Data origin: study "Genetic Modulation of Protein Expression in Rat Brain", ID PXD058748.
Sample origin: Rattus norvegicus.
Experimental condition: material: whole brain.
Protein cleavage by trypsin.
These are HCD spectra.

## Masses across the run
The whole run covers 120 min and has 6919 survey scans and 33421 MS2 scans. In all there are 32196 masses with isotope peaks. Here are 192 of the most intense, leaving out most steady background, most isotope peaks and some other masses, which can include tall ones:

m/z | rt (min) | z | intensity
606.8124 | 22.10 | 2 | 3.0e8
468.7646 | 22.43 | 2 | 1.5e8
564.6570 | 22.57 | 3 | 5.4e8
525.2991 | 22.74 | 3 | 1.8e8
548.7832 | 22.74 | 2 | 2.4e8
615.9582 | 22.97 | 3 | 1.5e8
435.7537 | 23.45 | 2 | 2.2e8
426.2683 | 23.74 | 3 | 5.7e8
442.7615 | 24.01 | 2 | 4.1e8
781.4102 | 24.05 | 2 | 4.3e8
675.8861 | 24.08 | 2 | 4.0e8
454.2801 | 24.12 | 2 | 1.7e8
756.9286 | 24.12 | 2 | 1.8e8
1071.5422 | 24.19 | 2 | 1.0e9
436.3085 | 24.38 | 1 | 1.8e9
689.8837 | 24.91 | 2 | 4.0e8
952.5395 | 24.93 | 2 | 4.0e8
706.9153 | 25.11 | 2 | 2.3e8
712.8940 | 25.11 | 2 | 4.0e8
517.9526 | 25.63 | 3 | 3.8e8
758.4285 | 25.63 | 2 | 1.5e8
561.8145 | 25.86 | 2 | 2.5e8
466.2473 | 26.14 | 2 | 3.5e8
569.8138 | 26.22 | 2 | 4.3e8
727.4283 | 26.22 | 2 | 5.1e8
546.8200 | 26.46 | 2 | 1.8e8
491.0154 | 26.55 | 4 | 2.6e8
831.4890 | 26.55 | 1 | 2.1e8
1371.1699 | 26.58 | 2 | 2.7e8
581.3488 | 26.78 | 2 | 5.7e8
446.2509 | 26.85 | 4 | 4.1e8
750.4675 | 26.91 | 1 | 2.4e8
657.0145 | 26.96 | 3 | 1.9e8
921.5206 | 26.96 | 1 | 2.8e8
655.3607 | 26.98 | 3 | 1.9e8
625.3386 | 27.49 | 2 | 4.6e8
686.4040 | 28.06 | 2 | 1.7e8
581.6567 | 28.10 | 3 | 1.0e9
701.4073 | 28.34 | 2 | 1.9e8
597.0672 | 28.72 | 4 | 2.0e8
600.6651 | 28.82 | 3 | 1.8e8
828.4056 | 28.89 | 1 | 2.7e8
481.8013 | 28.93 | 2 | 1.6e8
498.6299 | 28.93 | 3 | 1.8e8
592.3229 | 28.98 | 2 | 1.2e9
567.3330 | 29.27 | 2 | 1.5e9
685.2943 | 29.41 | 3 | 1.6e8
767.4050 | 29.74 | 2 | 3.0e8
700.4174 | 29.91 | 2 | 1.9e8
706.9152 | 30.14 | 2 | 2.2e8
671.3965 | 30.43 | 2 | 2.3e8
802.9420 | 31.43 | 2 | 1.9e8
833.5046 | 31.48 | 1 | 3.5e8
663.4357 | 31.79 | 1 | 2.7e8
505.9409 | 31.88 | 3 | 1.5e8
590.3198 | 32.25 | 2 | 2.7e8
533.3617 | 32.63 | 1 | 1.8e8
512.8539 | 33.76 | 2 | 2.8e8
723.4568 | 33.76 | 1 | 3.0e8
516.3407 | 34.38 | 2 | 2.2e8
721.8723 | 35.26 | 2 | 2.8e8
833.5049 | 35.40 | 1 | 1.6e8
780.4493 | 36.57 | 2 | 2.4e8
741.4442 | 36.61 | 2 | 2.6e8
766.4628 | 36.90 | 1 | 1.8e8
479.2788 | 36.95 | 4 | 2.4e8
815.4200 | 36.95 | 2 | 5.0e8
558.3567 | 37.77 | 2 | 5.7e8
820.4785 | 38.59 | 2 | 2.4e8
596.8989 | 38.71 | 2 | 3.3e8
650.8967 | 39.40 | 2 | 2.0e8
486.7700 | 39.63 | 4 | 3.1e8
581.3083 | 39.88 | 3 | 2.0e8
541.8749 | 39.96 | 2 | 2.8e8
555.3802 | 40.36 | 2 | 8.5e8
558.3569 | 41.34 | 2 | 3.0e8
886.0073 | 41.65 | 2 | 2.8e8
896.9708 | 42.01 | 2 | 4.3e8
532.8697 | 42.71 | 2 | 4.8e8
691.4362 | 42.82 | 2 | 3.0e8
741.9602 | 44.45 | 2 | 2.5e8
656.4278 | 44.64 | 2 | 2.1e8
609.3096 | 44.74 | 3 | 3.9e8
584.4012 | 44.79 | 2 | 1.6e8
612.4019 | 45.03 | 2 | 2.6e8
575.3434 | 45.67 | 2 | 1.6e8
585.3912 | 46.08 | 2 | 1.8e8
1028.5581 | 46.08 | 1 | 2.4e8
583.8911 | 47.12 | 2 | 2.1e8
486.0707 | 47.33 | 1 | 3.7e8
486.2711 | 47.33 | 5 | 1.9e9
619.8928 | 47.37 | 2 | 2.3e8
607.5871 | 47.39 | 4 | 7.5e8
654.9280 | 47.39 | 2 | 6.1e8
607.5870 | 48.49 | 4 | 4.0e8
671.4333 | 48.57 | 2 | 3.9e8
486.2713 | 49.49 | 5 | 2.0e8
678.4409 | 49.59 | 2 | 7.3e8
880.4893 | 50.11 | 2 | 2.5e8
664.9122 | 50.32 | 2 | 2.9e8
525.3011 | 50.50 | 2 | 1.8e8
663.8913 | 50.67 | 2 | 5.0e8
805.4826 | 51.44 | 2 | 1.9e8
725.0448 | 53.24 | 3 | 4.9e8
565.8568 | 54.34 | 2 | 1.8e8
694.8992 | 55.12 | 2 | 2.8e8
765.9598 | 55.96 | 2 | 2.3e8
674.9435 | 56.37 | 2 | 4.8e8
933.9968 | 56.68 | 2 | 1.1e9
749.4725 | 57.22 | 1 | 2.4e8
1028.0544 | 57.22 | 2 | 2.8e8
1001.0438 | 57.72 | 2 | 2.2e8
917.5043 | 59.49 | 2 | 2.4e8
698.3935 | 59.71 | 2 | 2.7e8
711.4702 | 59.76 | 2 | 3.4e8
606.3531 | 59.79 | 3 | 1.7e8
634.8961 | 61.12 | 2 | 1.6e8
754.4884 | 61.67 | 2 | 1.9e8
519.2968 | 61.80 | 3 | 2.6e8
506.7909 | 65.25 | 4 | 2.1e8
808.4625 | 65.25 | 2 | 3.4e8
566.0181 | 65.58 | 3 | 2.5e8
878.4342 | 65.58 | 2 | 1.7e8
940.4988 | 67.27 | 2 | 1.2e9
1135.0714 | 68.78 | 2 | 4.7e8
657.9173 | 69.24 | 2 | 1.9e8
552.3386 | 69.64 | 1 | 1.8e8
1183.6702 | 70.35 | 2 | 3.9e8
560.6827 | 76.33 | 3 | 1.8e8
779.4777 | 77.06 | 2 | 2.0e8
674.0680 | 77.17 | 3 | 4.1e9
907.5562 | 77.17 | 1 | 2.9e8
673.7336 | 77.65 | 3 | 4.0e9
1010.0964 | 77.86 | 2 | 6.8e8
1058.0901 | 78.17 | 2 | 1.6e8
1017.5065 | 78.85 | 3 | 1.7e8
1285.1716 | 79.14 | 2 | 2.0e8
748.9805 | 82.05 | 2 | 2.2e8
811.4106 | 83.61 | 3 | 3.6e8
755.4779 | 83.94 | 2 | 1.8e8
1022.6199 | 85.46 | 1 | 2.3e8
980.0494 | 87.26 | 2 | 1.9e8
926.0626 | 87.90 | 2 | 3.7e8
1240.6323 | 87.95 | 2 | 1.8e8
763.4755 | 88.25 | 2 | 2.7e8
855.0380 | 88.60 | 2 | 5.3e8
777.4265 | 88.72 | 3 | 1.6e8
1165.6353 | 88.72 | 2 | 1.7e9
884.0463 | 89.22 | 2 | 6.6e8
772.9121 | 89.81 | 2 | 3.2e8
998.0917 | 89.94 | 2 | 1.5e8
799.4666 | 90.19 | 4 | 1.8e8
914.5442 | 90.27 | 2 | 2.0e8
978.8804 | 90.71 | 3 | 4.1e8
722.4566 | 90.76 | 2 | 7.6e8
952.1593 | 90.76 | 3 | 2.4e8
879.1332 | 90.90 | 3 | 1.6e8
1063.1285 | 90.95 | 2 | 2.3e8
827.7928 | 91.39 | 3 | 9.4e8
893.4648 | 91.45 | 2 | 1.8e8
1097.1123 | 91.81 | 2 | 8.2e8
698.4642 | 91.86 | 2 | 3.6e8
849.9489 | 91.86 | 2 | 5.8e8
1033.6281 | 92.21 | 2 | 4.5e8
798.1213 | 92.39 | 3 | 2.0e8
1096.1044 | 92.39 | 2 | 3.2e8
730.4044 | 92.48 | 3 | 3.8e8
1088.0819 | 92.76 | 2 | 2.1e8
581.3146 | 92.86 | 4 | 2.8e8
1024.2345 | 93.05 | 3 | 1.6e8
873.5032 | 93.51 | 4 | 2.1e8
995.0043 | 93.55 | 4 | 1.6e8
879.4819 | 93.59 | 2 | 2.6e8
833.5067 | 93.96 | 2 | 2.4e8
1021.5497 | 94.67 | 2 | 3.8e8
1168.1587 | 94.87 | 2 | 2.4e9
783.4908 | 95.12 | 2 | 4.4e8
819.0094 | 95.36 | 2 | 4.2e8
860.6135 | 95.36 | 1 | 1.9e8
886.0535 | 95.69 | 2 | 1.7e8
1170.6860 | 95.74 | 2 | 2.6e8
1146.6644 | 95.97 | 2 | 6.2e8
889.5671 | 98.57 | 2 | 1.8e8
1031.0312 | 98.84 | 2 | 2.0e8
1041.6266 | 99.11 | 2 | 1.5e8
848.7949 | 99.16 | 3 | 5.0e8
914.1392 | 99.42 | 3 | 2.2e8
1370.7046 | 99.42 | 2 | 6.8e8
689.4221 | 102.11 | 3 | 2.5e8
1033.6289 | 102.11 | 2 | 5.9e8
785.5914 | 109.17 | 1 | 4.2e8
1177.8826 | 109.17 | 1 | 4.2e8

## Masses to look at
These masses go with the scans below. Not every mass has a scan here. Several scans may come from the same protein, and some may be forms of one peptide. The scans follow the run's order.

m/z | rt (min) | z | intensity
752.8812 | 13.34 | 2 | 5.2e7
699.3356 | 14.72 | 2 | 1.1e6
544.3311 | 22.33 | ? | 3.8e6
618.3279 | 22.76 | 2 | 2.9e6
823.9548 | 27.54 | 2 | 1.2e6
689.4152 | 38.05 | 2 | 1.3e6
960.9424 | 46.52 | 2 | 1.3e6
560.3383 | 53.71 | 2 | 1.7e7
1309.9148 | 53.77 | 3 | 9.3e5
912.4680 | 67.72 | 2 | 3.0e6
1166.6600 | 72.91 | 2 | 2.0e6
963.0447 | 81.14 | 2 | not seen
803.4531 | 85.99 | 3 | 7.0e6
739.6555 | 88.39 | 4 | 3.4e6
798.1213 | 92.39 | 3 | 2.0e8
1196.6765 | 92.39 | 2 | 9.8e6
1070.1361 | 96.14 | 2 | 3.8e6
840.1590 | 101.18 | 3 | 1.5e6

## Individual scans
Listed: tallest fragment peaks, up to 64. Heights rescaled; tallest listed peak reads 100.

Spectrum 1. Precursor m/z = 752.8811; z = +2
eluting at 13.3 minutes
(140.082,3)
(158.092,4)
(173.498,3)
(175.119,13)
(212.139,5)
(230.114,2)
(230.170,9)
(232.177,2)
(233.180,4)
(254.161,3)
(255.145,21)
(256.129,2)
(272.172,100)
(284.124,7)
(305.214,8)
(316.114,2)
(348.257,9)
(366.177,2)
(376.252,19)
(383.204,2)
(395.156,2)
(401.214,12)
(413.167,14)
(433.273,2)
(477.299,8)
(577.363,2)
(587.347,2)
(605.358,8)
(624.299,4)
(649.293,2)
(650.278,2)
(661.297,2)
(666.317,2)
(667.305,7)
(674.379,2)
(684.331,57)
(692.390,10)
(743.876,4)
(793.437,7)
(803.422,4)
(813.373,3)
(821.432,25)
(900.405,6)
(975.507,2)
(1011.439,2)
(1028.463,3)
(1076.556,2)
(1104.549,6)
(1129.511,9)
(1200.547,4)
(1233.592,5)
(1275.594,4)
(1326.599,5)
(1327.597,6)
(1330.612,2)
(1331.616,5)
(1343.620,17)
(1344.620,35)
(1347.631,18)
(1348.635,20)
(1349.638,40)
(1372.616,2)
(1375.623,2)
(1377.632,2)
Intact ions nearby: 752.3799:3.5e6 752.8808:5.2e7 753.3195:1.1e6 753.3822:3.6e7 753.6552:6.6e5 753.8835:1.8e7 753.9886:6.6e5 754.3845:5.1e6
Possible identities:
- [TMTpro]-ATQSEPGEEPR 99%
Source protein: Protein phosphatase 1 regulatory subunit 1B (Ppp1r1b, Q6J4I0)
Marked peaks: y1 +R 175.119, y2 +P 272.172, y3 +E 401.214, y6 +PGE 684.331, y7 +E 813.373, y8 +S 900.405, y9 +Q 1028.463, y10 +T 1129.511, b1 +[TMTpro]-A 376.252, b2 +T 477.299, b3 +Q 605.358, b4 +S 692.390, b5 +E 821.432, b7 +PG 975.507, b8 +E 1104.549, b9 +E 1233.592, y1-NH3 158.092, y2-H2O 254.161, y2-NH3 255.145, y3-H2O 383.204, y6-H2O 666.317, y6-NH3 667.305, y9-NH3 1011.439, b3-H2O 587.347, b4-H2O 674.379, b5-H2O 803.422, a1 348.257, a3 577.363, a5 793.437, a8 1076.556, precursor-H2O^2+ 743.876, int TQ 230.114, int EPG 284.124, int GEE 316.114, int EPGE 413.167, cleaved tag 305.214

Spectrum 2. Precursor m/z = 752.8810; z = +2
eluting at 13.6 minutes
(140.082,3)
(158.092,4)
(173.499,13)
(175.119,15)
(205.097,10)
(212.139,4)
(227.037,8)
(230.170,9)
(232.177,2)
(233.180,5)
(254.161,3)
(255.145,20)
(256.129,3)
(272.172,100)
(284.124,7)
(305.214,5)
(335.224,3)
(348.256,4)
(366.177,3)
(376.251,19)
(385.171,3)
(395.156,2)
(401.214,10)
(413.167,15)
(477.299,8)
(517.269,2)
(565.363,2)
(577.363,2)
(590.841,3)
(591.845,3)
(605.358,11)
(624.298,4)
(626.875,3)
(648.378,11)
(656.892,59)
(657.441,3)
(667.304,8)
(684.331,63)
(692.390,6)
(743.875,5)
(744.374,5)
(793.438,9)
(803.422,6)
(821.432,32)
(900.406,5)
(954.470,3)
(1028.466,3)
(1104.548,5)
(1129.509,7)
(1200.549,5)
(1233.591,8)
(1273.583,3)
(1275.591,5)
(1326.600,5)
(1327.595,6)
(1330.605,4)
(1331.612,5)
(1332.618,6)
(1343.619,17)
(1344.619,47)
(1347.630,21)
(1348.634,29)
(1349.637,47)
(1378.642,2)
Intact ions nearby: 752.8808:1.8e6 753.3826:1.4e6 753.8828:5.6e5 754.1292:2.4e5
Same precursor as scan 1 and at about the same time. Shared peaks include scan 1's b9, y1, y2, y3, y6, y8, y9 and y10.
Possible identities:
- [TMTpro]-ATQSEPGEEPR 99%
Source protein: Protein phosphatase 1 regulatory subunit 1B (Ppp1r1b, Q6J4I0)
Marked peaks: y1 +R 175.119, y2 +P 272.172, y3 +E 401.214, y6 +PGE 684.331, y8 +SE 900.406, y9 +Q 1028.466, y10 +T 1129.509, b1 +[TMTpro]-A 376.251, b2 +T 477.299, b3 +Q 605.358, b4 +S 692.390, b5 +E 821.432, b8 +PGE 1104.548, b9 +E 1233.591, y1-NH3 158.092, y2-H2O 254.161, y2-NH3 255.145, y6-NH3 667.304, b5-H2O 803.422, a1 348.256, a3 577.363, a5 793.438, precursor-H2O^2+ 743.875, precursor-NH3^2+ 744.374, int EPG 284.124, int EPGE 413.167, cleaved tag 305.214

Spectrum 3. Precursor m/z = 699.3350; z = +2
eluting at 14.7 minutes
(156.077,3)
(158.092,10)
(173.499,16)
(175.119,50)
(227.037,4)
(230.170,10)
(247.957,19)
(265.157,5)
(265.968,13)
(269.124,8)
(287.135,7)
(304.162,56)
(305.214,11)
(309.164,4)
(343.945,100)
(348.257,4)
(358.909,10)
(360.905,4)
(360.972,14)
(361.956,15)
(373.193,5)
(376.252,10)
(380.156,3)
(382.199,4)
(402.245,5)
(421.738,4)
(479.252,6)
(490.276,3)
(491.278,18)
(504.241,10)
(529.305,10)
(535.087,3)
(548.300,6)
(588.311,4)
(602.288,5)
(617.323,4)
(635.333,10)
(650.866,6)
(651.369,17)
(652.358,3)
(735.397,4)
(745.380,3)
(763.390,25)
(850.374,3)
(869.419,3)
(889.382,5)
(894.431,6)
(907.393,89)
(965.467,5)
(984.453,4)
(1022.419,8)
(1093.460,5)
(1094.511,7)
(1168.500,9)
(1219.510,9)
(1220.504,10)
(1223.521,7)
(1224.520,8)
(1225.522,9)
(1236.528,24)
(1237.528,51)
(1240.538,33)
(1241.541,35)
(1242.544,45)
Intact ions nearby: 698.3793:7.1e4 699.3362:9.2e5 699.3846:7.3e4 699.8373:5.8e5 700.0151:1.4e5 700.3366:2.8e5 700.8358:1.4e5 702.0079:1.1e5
Possible identities:
- [TMTpro]-ADGSQMAEER 99%
Source protein: N-alpha-acetyltransferase 35, NatC auxiliary subunit (Naa35, Q6DKG0)
Marked peaks: y1 +R 175.119, y2 +E 304.162, y4 +AE 504.241, y7 +SQM 850.374, y8 +G 907.393, y9 +D 1022.419, b1 +[TMTpro]-A 376.252, b2 +D 491.278, b3 +G 548.300, b4 +S 635.333, b5 +Q 763.390, b6 +M 894.431, b7 +A 965.467, b8 +E 1094.511, y1-NH3 158.092, y2-NH3 287.135, y8-H2O 889.382, b4-H2O 617.323, b5-H2O 745.380, a1 348.257, a5 735.397, cleaved tag 305.214

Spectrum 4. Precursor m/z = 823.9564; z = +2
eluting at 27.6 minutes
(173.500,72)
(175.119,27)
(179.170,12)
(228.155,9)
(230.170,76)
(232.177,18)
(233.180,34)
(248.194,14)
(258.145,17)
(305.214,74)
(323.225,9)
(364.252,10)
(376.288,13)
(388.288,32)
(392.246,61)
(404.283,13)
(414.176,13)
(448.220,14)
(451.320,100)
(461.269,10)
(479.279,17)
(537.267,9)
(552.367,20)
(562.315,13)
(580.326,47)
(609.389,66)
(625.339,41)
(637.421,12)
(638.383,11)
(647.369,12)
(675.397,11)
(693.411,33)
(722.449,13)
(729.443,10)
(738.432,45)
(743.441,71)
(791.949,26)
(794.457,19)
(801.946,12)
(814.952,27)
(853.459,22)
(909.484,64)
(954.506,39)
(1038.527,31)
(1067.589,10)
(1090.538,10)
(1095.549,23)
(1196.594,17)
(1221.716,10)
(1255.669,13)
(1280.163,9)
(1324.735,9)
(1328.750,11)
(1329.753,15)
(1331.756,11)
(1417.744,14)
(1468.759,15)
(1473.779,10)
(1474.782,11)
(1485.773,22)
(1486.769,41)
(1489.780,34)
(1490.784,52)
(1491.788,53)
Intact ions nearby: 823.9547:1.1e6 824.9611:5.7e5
Possible identities:
- [TMTpro]-SSTLTDEGTK[TMTpro] 99%
Source protein: AT-rich interaction domain 1A (Arid1a, D4A3E3)
Marked peaks: y1 +K[TMTpro] 451.320, y2 +T 552.367, y3 +G 609.389, y4 +E 738.432, y5 +D 853.459, y6 +T 954.506, y7 +L 1067.589, y9 +ST 1255.669, b1 +[TMTpro]-S 392.246, b2 +S 479.279, b3 +T 580.326, b4 +L 693.411, b5 +T 794.457, b6 +D 909.484, b7 +E 1038.527, b8 +G 1095.549, b9 +T 1196.594, b2-H2O 461.269, b3-H2O 562.315, b4-H2O 675.397, a1 364.252, precursor-H2O^2+ 814.952, cleaved tag 305.214

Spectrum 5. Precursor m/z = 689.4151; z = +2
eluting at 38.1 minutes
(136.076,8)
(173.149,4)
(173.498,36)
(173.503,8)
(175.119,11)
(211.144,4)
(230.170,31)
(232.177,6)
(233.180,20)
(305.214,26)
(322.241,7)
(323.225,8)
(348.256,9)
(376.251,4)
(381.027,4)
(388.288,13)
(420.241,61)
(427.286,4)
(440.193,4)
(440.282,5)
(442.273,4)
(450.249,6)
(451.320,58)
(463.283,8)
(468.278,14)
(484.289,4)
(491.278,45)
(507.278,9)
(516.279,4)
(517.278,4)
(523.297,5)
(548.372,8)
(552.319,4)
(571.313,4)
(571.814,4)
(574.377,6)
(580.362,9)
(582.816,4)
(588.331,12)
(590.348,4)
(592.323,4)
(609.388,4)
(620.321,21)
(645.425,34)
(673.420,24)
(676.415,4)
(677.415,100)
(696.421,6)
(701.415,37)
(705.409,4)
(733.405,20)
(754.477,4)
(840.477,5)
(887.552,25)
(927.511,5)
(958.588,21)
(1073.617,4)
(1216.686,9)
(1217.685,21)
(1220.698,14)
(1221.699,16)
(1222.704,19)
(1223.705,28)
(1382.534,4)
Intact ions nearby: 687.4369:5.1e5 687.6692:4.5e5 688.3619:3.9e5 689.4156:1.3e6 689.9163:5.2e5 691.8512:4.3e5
Possible identities:
- [TMTpro]-DAPLPEK[TMTpro] 80%
- [TMTpro]-DAPIPEK[TMTpro] 15%
The sequence fits with Ile and with Leu.
Source protein: Pannexin-2 (Panx2, P60571)
Marked peaks (best match): y1 +K[TMTpro] 451.320, y2 +E 580.362, y3 +P 677.415, y5 +PL 887.552, y6 +A 958.588, b1 +[TMTpro]-D 420.241, b2 +A 491.278, b3 +P 588.331, b4 +L 701.415, b6 +PE 927.511, a2 463.283, a4 673.420, int PL 211.144, cleaved tag 305.214

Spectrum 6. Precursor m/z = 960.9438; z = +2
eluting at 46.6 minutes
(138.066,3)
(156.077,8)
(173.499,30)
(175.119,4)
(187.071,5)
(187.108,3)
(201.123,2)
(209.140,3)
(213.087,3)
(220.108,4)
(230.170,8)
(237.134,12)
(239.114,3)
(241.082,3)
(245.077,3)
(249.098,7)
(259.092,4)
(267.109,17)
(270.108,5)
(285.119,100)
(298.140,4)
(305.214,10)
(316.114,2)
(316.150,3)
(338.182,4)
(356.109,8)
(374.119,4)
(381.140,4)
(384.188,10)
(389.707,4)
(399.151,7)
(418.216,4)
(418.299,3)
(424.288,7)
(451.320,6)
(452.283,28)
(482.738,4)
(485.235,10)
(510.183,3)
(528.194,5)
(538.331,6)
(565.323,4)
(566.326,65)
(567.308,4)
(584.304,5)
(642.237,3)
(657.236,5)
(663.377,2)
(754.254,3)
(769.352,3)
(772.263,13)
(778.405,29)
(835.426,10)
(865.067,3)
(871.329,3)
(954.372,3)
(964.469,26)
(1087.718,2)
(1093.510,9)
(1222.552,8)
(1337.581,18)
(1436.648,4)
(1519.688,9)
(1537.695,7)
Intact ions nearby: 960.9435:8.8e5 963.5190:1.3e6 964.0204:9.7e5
Possible identities:
- [TMTpro]-FNPDGEEEDVTVHE 99%
Source protein: Centrosomal protein 170 (Cep170, A0A0G2K315)
Marked peaks: y2 +HE 285.119, y3 +V 384.188, y4 +T 485.235, y5 +V 584.304, b1 +[TMTpro]-F 452.283, b2 +N 566.326, b3 +P 663.377, b4 +D 778.405, b5 +G 835.426, b6 +E 964.469, b7 +E 1093.510, b8 +E 1222.552, b9 +D 1337.581, b10 +V 1436.648, b11 +T 1537.695, y2-H2O 267.109, b11-H2O 1519.688, a1 424.288, a2 538.331, int GE 187.071, int VT 201.123, int VH-CO 209.140, int PD 213.087, int VH 237.134, int EE-H2O 241.082, int ED 245.077, int EE 259.092, int PDG 270.108, int DVT-H2O 298.140, int GEE 316.114, int DVT 316.150, int TVH 338.182, int EED-H2O 356.109, int EED 374.119, int PDGE 399.151, int PDGEE 528.194, int PDGEEE 657.236, cleaved tag 305.214

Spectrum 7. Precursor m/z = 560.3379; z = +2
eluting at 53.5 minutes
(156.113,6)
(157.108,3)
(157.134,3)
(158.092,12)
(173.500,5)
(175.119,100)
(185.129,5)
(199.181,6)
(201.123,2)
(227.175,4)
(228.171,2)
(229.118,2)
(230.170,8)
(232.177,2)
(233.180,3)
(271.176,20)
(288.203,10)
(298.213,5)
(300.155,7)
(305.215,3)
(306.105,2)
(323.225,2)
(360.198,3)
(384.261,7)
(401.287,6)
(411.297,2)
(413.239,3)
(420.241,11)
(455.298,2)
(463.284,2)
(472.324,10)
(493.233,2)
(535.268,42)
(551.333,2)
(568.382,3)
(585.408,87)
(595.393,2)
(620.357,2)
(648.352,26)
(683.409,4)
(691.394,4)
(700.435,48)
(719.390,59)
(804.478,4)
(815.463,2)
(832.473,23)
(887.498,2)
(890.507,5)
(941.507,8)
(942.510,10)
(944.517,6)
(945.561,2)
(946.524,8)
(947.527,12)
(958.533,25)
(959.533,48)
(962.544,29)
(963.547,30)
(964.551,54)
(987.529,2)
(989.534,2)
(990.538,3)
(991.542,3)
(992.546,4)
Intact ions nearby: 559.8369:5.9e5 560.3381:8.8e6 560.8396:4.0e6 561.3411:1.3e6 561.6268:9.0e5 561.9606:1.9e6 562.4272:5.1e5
Possible identities:
- [TMTpro]-DDIALLR 85%
- [TMTpro]-DDIALIR 10%
The sequence fits with Ile and with Leu.
Source protein: Early endosome antigen 1 (Eea1, A0A8I6AIN6)
Marked peaks (best match): y1 +R 175.119, y2 +L 288.203, y3 +L 401.287, y4 +A 472.324, y5 +I 585.408, y6 +D 700.435, b1 +[TMTpro]-D 420.241, b2 +D 535.268, b3 +I 648.352, b4 +A 719.390, b5 +L 832.473, b6 +L 945.561, y1-H2O 157.108, y1-NH3 158.092, y2-NH3 271.176, y3-NH3 384.261, y4-NH3 455.298, y5-NH3 568.382, y6-NH3 683.409, a3 620.357, a4 691.394, a5 804.478, precursor-H2O^2+ 551.333, int IA-CO 157.134, int IA 185.129, int LL-CO 199.181, int DI-CO 201.123, int LL 227.175, int DI 229.118, int IAL 298.213, int DIA 300.155, int IALL 411.297, int DIAL 413.239, cleaved tag 305.215

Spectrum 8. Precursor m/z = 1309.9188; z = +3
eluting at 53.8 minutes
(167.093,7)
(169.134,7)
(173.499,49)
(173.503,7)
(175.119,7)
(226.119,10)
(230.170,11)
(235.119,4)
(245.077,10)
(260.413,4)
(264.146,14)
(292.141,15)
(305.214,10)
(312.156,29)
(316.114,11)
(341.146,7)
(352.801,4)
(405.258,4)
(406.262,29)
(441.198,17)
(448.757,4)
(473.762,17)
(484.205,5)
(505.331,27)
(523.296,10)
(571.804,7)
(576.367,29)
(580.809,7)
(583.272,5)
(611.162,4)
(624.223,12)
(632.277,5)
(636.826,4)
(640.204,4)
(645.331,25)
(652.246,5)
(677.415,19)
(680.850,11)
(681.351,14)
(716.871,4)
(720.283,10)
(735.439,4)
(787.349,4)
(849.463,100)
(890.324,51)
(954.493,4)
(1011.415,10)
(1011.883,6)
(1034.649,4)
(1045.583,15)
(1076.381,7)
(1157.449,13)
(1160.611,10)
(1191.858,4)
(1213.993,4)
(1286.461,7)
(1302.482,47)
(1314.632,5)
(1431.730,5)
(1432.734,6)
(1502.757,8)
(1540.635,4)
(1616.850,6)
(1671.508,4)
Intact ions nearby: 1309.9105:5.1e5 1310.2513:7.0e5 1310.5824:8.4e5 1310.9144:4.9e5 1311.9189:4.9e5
Possible identities:
- [TMTpro]-TVATGDPVDEAAALPGHPQDTYDPEADHEC[Carbamidomethyl]C[Carbamidomethyl]ER 90%
Source protein: Potassium voltage-gated channel subfamily A member 2 (Kcna2, P63142)
Marked peaks: y1 +R 175.119, y4 +C[Carbamidomethyl]C[Carbamidomethyl]E 624.223, y6 +HE 890.324, y8 +AD 1076.381, y10 +PE 1302.482, b1 +[TMTpro]-T 406.262, b2 +V 505.331, b3 +A 576.367, b4 +T 677.415, b6 +GD 849.463, b8 +PV 1045.583, b9 +D 1160.611, b12 +EAA 1431.730, b13 +A 1502.757, int PQ 226.119, int HP 235.119, int DE 245.077, int PGH 292.141, int DPV 312.156, int DEA 316.114, int PQD 341.146, int PVDE 441.198, int PVDEAA 583.272, int PGHPQD 632.277, int PQDTYD 720.283, cleaved tag 305.214, b12 isotope 1432.734

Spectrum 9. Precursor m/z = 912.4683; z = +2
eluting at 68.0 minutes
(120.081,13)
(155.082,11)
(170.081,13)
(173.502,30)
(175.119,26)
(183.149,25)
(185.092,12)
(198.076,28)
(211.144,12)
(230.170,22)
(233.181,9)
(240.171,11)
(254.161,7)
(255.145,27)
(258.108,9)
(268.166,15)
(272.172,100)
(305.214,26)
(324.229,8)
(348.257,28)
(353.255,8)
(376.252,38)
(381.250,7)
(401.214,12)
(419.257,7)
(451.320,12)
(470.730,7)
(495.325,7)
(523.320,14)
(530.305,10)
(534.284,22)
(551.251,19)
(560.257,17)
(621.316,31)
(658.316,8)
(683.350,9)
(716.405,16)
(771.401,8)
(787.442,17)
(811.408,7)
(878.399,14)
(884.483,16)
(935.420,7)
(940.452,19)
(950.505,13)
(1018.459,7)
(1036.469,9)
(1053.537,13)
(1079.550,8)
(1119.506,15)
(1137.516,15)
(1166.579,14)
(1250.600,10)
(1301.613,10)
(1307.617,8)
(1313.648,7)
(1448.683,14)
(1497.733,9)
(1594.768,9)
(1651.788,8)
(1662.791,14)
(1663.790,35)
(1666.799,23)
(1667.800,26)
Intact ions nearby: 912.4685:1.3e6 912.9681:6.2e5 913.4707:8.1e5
Possible identities:
- [TMTpro]-AFC[Carbamidomethyl]QELLQEEPR 99%
Source protein: Retinol dehydrogenase 14 (Rdh14, A6HAN7)
Marked peaks: y1 +R 175.119, y2 +P 272.172, y3 +E 401.214, y5 +QE 658.316, y6 +L 771.401, y7 +L 884.483, y10 +C[Carbamidomethyl]QE 1301.613, y11 +F 1448.683, b1 +[TMTpro]-A 376.252, b2 +F 523.320, b3 +C[Carbamidomethyl] 683.350, b4 +Q 811.408, b5 +E 940.452, b6 +L 1053.537, y2-H2O 254.161, y2-NH3 255.145, a1 348.257, a2 495.325, immonium F 120.081, cleaved tag 305.214

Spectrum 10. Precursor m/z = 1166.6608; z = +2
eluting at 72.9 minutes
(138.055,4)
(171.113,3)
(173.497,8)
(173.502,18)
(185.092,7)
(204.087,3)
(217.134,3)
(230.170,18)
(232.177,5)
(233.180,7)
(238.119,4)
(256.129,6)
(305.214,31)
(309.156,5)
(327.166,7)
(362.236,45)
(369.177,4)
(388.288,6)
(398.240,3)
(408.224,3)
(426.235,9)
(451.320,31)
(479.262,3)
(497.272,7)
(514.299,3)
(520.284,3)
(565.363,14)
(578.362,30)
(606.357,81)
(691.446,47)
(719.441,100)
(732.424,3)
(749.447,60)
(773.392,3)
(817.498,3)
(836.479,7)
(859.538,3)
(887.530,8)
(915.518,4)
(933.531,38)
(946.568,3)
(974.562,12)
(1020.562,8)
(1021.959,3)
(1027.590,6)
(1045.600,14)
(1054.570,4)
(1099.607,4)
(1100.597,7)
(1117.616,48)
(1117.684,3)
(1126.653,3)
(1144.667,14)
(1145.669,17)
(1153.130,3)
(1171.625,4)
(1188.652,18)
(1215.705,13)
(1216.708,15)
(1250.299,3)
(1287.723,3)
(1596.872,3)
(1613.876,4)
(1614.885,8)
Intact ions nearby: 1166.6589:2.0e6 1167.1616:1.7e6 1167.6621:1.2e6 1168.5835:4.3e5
Possible identities:
- [TMTpro]-GPFLPASAVAPSPSPSNK[TMTpro] 99%
Source protein: FAST kinase domain-containing protein 4 (Tbrg4, Q5M9G9)
Marked peaks: y1 +K[TMTpro] 451.320, y2 +N 565.363, y4 +PS 749.447, y5 +S 836.479, y6 +P 933.531, y7 +S 1020.562, y8 +P 1117.616, y9 +A 1188.652, y10 +V 1287.723, y14 1613.876, b1 +[TMTpro]-G 362.236, b3 +PF 606.357, b4 +L 719.441, b6 +PA 887.530, b7 +S 974.562, b8 +A 1045.600, b9 +V 1144.667, b10 +A 1215.705, y4-NH3 732.424, y6-H2O 915.518, y8-H2O 1099.607, y8-NH3 1100.597, y9-NH3 1171.625, b8-H2O 1027.590, b9-H2O 1126.653, a3 578.362, a4 691.446, a6 859.538, a7 946.568, int AV 171.113, int PS 185.092, int PAS-H2O 238.119, int PAS 256.129, int PASA 327.166, int PSPS 369.177, int PASAV 426.235, int PASAVA 497.272, cleaved tag 305.214, b9 isotope 1145.669, b10 isotope 1216.708

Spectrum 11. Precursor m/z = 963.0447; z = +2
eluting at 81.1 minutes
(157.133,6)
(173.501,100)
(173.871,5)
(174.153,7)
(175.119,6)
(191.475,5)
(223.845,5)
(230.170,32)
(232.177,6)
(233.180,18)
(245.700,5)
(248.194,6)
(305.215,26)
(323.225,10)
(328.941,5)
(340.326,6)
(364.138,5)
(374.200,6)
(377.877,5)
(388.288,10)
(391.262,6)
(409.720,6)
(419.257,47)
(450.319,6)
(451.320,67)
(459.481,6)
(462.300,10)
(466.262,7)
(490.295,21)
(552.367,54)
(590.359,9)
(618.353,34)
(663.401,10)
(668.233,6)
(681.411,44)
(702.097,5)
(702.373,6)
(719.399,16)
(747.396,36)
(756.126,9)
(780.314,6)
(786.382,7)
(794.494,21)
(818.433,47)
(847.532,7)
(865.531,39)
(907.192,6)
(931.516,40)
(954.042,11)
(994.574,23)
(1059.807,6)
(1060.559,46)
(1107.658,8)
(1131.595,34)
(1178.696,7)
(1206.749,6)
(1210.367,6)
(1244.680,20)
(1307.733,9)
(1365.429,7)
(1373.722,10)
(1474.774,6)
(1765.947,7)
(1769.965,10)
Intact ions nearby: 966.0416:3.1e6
Possible identities:
- [TMTpro]-NAQEALEAIETK[TMTpro] 99%
Source protein: Exportin-T (Xpot, A0A8I5ZT11)
Marked peaks: y1 +K[TMTpro] 451.320, y2 +T 552.367, y3 +E 681.411, y4 +I 794.494, y5 +A 865.531, y6 +E 994.574, y7 +L 1107.658, y8 +A 1178.696, y9 +E 1307.733, b1 +[TMTpro]-N 419.257, b2 +A 490.295, b3 +Q 618.353, b4 +E 747.396, b5 +A 818.433, b6 +L 931.516, b7 +E 1060.559, b8 +A 1131.595, b9 +I 1244.680, b10 +E 1373.722, b11 +T 1474.774, y3-H2O 663.401, a1 391.262, a2 462.300, a3 590.359, a4 719.399, precursor-H2O^2+ 954.042, cleaved tag 305.215

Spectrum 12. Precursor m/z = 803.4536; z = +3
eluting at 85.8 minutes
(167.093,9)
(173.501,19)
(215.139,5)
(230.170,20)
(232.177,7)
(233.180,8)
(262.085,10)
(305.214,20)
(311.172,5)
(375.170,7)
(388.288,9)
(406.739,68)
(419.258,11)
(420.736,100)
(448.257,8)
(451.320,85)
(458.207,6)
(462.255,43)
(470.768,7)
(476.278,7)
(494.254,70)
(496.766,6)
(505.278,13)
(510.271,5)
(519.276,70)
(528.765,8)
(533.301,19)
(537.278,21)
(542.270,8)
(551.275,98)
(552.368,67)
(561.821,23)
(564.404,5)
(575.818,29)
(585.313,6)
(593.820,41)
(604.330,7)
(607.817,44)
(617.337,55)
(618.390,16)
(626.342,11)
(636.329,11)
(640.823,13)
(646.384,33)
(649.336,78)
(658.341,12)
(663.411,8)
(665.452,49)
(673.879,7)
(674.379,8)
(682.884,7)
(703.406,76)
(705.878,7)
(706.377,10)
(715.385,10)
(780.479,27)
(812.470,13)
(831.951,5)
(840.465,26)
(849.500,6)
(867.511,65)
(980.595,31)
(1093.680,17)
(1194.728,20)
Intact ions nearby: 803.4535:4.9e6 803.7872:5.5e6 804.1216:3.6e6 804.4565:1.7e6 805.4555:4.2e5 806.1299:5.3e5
Possible identities:
- [TMTpro]-NGGLGHM[Oxidation]NITLLSDLTK[TMTpro] 99%
Source protein: Thioredoxin-dependent peroxide reductase, mitochondrial (Prdx3, Q9Z0V6)
Marked peaks: y1 +K[TMTpro] 451.320, y2 +T 552.368, y3 +L 665.452, y4 +D 780.479, y5 +S 867.511, y6 +L 980.595, y7 +L 1093.680, y8 +T 1194.728, b1 +[TMTpro]-N 419.258, b2 +G 476.278, b3 +G 533.301, b4 +L 646.384, b5 +G 703.406, b6 +H 840.465, b6^2+ 420.736, b7^2+ +M[Oxidation] 494.254, b8^2+ +N 551.275, b9^2+ +I 607.817, b10^2+ +T 658.341, y5-H2O 849.500, b8-H2O^2+ 542.270, b10-H2O^2+ 649.336, b11-H2O^2+ 705.878, b11-NH3^2+ 706.377, a4 618.390, a6 812.470, int IT 215.139, int M[Oxidation]N 262.085, int M[Oxidation]NI 375.170, cleaved tag 305.214

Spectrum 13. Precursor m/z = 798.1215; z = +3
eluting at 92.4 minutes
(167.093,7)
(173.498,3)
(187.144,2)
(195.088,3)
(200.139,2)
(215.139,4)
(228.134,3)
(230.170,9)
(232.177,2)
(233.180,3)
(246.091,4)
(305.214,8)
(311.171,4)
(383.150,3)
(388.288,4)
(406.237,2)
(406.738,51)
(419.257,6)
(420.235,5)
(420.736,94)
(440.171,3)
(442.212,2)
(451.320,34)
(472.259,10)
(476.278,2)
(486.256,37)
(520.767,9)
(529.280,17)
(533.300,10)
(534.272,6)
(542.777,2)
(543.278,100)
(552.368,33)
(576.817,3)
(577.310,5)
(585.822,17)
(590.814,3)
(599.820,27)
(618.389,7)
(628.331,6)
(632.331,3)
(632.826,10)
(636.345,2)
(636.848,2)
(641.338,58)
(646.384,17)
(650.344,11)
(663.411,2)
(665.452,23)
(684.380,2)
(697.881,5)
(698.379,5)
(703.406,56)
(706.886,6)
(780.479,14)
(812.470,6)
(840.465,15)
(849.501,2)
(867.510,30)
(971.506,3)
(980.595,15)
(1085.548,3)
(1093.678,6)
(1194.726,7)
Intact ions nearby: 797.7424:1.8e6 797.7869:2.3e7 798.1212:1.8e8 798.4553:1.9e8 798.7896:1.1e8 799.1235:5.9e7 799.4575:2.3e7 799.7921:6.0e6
Relative to scan 12, the neutral mass is about 16.00 Da lighter. Shared peaks include scan 12's y1, y2, y3, y4, y5, y6, y7 and y8. Shifted by that mass, divided by the ion's charge: scan 12's b7^2+ to 486.256, b8^2+ to 543.278, b9^2+ to 599.820, b10^2+ to 650.344.
Possible identities:
- [TMTpro]-NGGLGHMNITLLSDLTK[TMTpro] 99%
Source protein: Thioredoxin-dependent peroxide reductase, mitochondrial (Prdx3, Q9Z0V6)
Marked peaks: y1 +K[TMTpro] 451.320, y2 +T 552.368, y3 +L 665.452, y4 +D 780.479, y5 +S 867.510, y6 +L 980.595, y7 +L 1093.678, y8 +T 1194.726, b1 +[TMTpro]-N 419.257, b2 +G 476.278, b3 +G 533.300, b4 +L 646.384, b5 +G 703.406, b6 +H 840.465, b6^2+ 420.736, b7 +M 971.506, b7^2+ 486.256, b8 +N 1085.548, b8^2+ 543.278, b9^2+ +I 599.820, b10^2+ +T 650.344, b11^2+ +L 706.886, y5-H2O 849.501, b8-H2O^2+ 534.272, b9-H2O^2+ 590.814, b10-H2O^2+ 641.338, b11-H2O^2+ 697.881, b11-NH3^2+ 698.379, a4 618.389, a6 812.470, int GH-CO 167.093, int IT-CO 187.144, int GH 195.088, int NI-CO 200.139, int IT 215.139, int NI 228.134, int MN 246.091, int HMN 383.150, int GHMN 440.171, cleaved tag 305.214

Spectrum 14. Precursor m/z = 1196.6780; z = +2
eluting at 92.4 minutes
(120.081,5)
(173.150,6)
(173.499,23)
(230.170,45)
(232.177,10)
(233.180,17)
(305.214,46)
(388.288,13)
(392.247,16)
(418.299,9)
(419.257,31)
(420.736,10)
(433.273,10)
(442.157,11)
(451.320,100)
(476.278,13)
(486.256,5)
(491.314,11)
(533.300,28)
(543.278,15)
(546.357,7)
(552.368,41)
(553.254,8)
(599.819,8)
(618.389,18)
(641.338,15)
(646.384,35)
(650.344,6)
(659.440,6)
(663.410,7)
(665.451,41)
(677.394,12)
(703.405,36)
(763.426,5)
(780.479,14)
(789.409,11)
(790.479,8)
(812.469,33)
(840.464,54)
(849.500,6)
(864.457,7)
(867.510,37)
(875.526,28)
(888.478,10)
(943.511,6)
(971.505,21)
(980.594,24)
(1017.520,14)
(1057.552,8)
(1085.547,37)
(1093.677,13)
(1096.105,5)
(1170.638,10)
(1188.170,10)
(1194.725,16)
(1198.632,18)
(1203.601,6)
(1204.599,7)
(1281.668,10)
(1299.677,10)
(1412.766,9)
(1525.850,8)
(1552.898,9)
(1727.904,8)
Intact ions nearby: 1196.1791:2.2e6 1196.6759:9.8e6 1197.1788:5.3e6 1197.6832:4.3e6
The same neutral mass as scan 13, at another charge and at about the same time. Recurring here: that scan's y1, y2, y3, y4, y5, y6, y7 and y8.
Possible identities:
- [TMTpro]-NGGLGHMNITLLSDLTK[TMTpro] 99%
Source protein: Thioredoxin-dependent peroxide reductase, mitochondrial (Prdx3, Q9Z0V6)
Marked peaks: y1 +K[TMTpro] 451.320, y2 +T 552.368, y3 +L 665.451, y4 +D 780.479, y5 +S 867.510, y6 +L 980.594, y7 +L 1093.677, y8 +T 1194.725, y11 +MNI 1552.898, b1 +[TMTpro]-N 419.257, b2 +G 476.278, b3 +G 533.300, b4 +L 646.384, b5 +G 703.405, b6 +H 840.464, b7 +M 971.505, b8 +N 1085.547, b8^2+ 543.278, b9 +I 1198.632, b9^2+ 599.819, b10 +T 1299.677, b10^2+ 650.344, b11 +L 1412.766, b12 +L 1525.850, b12^2+ 763.426, b14 +SD 1727.904, b14^2+ 864.457, y5-H2O 849.500, b10-H2O 1281.668, b10-H2O^2+ 641.338, a4 618.389, a6 812.469, a7 943.511, a8 1057.552, a9 1170.638, precursor-NH3^2+ 1188.170, cleaved tag 305.214

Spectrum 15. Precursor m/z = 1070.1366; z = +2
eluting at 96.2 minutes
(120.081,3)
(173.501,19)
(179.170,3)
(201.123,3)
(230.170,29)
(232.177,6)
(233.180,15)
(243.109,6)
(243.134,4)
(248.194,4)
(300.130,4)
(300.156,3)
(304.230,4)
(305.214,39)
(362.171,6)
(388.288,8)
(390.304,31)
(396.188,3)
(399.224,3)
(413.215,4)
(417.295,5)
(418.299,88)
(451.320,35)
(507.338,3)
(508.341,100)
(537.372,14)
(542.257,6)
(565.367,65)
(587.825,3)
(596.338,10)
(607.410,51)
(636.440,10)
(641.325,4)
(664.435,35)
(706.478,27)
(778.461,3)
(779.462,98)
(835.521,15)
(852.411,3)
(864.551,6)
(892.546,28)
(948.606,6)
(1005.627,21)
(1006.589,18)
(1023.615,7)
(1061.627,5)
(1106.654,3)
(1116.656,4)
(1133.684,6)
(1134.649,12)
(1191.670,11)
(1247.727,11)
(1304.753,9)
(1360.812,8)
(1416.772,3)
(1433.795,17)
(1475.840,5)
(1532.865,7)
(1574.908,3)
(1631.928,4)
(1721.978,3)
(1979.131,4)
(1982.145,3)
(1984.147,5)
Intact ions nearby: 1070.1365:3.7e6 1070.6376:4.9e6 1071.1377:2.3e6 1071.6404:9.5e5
Possible identities:
- [TMTpro]-LFVDINQGLEVVGK[TMTpro] 99%
Source protein: Inter alpha-trypsin inhibitor, heavy chain 4 (Itih4, F7EYF5)
Marked peaks: y1 +K[TMTpro] 451.320, y2 +G 508.341, y3 +V 607.410, y4 +V 706.478, y5 +E 835.521, y6 +L 948.606, y7 +G 1005.627, y8 +Q 1133.684, y9 +N 1247.727, y10 +I 1360.812, y11 +D 1475.840, y12 +V 1574.908, y13 +F 1721.978, b1 +[TMTpro]-L 418.299, b2 +F 565.367, b3 +V 664.435, b4 +D 779.462, b5 +I 892.546, b6 +N 1006.589, b7 +Q 1134.649, b8 +G 1191.670, b9 +L 1304.753, b10 +E 1433.795, b11 +V 1532.865, b12 +V 1631.928, b10-NH3 1416.772, a1 390.304, a2 537.372, a3 636.440, a5 864.551, a7 1106.654, precursor-NH3^2+ 1061.627, int NQ 243.109, int LE 243.134, int NQG 300.130, int GLE 300.156, int FVD 362.171, int GLEV 399.224, int INQG 413.215, immonium F 120.081, cleaved tag 305.214

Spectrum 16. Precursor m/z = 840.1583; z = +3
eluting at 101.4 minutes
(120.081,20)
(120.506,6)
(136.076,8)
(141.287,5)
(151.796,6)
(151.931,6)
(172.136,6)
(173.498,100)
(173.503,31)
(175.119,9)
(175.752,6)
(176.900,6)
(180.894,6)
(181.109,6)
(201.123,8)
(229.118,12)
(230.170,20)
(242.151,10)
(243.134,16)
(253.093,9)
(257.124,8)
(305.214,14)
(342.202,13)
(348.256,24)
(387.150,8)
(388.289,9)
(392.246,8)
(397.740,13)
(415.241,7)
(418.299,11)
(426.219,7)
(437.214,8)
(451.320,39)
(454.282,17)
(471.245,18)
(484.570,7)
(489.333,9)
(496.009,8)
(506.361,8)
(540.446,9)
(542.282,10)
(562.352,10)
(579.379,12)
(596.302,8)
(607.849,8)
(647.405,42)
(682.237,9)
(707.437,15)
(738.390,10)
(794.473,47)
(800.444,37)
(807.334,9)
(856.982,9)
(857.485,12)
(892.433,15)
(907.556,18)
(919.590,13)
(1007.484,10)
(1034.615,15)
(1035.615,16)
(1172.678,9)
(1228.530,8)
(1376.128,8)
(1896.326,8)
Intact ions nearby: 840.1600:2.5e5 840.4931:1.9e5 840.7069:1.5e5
Possible identities:
- [TMTpro]-TLQFIQQLAHDLVQQK[TMTpro] 99%
Source protein: Zinc finger ZZ-type and EF-hand domain containing 1 (Zzef1, D3ZG78)
Marked peaks: y1 +K[TMTpro] 451.320, y2 +Q 579.379, y3 +Q 707.437, y5 +LV 919.590, y6 +D 1034.615, b3 +[TMTpro]-TLQ 647.405, b4 +F 794.473, b5 +I 907.556, b6 +Q 1035.615, b11^2+ 800.444, b12^2+ +L 856.982, y2-NH3 562.352, int LAHD 437.214, immonium F 120.081, cleaved tag 305.214, b12^2+ isotope 857.485

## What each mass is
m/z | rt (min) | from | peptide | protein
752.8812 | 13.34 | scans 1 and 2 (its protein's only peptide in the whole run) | [TMTpro]-ATQSEPGEEPR | Ppp1r1b (rests on one peptide)
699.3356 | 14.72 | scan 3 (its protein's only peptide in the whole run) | [TMTpro]-ADGSQMAEER | Naa35 (rests on one peptide)
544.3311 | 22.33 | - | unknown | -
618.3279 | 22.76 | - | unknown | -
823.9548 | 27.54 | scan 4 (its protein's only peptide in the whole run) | [TMTpro]-SSTLTDEGTK[TMTpro] | Arid1a (rests on one peptide)
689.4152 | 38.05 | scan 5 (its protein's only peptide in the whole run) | [TMTpro]-DAPLPEK[TMTpro] (I or L uncertain) | Panx2 (rests on one peptide)
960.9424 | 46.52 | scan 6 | [TMTpro]-FNPDGEEEDVTVHE | Cep170
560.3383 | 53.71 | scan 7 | [TMTpro]-DDIALLR | Eea1
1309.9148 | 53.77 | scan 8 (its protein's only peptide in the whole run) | [TMTpro]-TVATGDPVDEAAALPGHPQDTYDPEADHEC[Carbamidomethyl]C[Carbamidomethyl]ER | Kcna2 (rests on one peptide)
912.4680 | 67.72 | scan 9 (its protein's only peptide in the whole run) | [TMTpro]-AFC[Carbamidomethyl]QELLQEEPR | Rdh14 (rests on one peptide)
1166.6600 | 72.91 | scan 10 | [TMTpro]-GPFLPASAVAPSPSPSNK[TMTpro] | Tbrg4
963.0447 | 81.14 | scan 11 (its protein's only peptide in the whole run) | [TMTpro]-NAQEALEAIETK[TMTpro] | Xpot (rests on one peptide)
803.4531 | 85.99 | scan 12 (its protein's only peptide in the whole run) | [TMTpro]-NGGLGHM[Oxidation]NITLLSDLTK[TMTpro] | Prdx3 (rests on one peptide)
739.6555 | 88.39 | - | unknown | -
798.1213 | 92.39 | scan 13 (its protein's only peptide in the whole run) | [TMTpro]-NGGLGHMNITLLSDLTK[TMTpro] | Prdx3 (rests on one peptide)
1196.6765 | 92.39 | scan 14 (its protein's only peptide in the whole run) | [TMTpro]-NGGLGHMNITLLSDLTK[TMTpro] | Prdx3 (rests on one peptide)
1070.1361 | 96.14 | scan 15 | [TMTpro]-LFVDINQGLEVVGK[TMTpro] | Itih4
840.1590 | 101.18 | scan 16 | [TMTpro]-TLQFIQQLAHDLVQQK[TMTpro] | Zzef1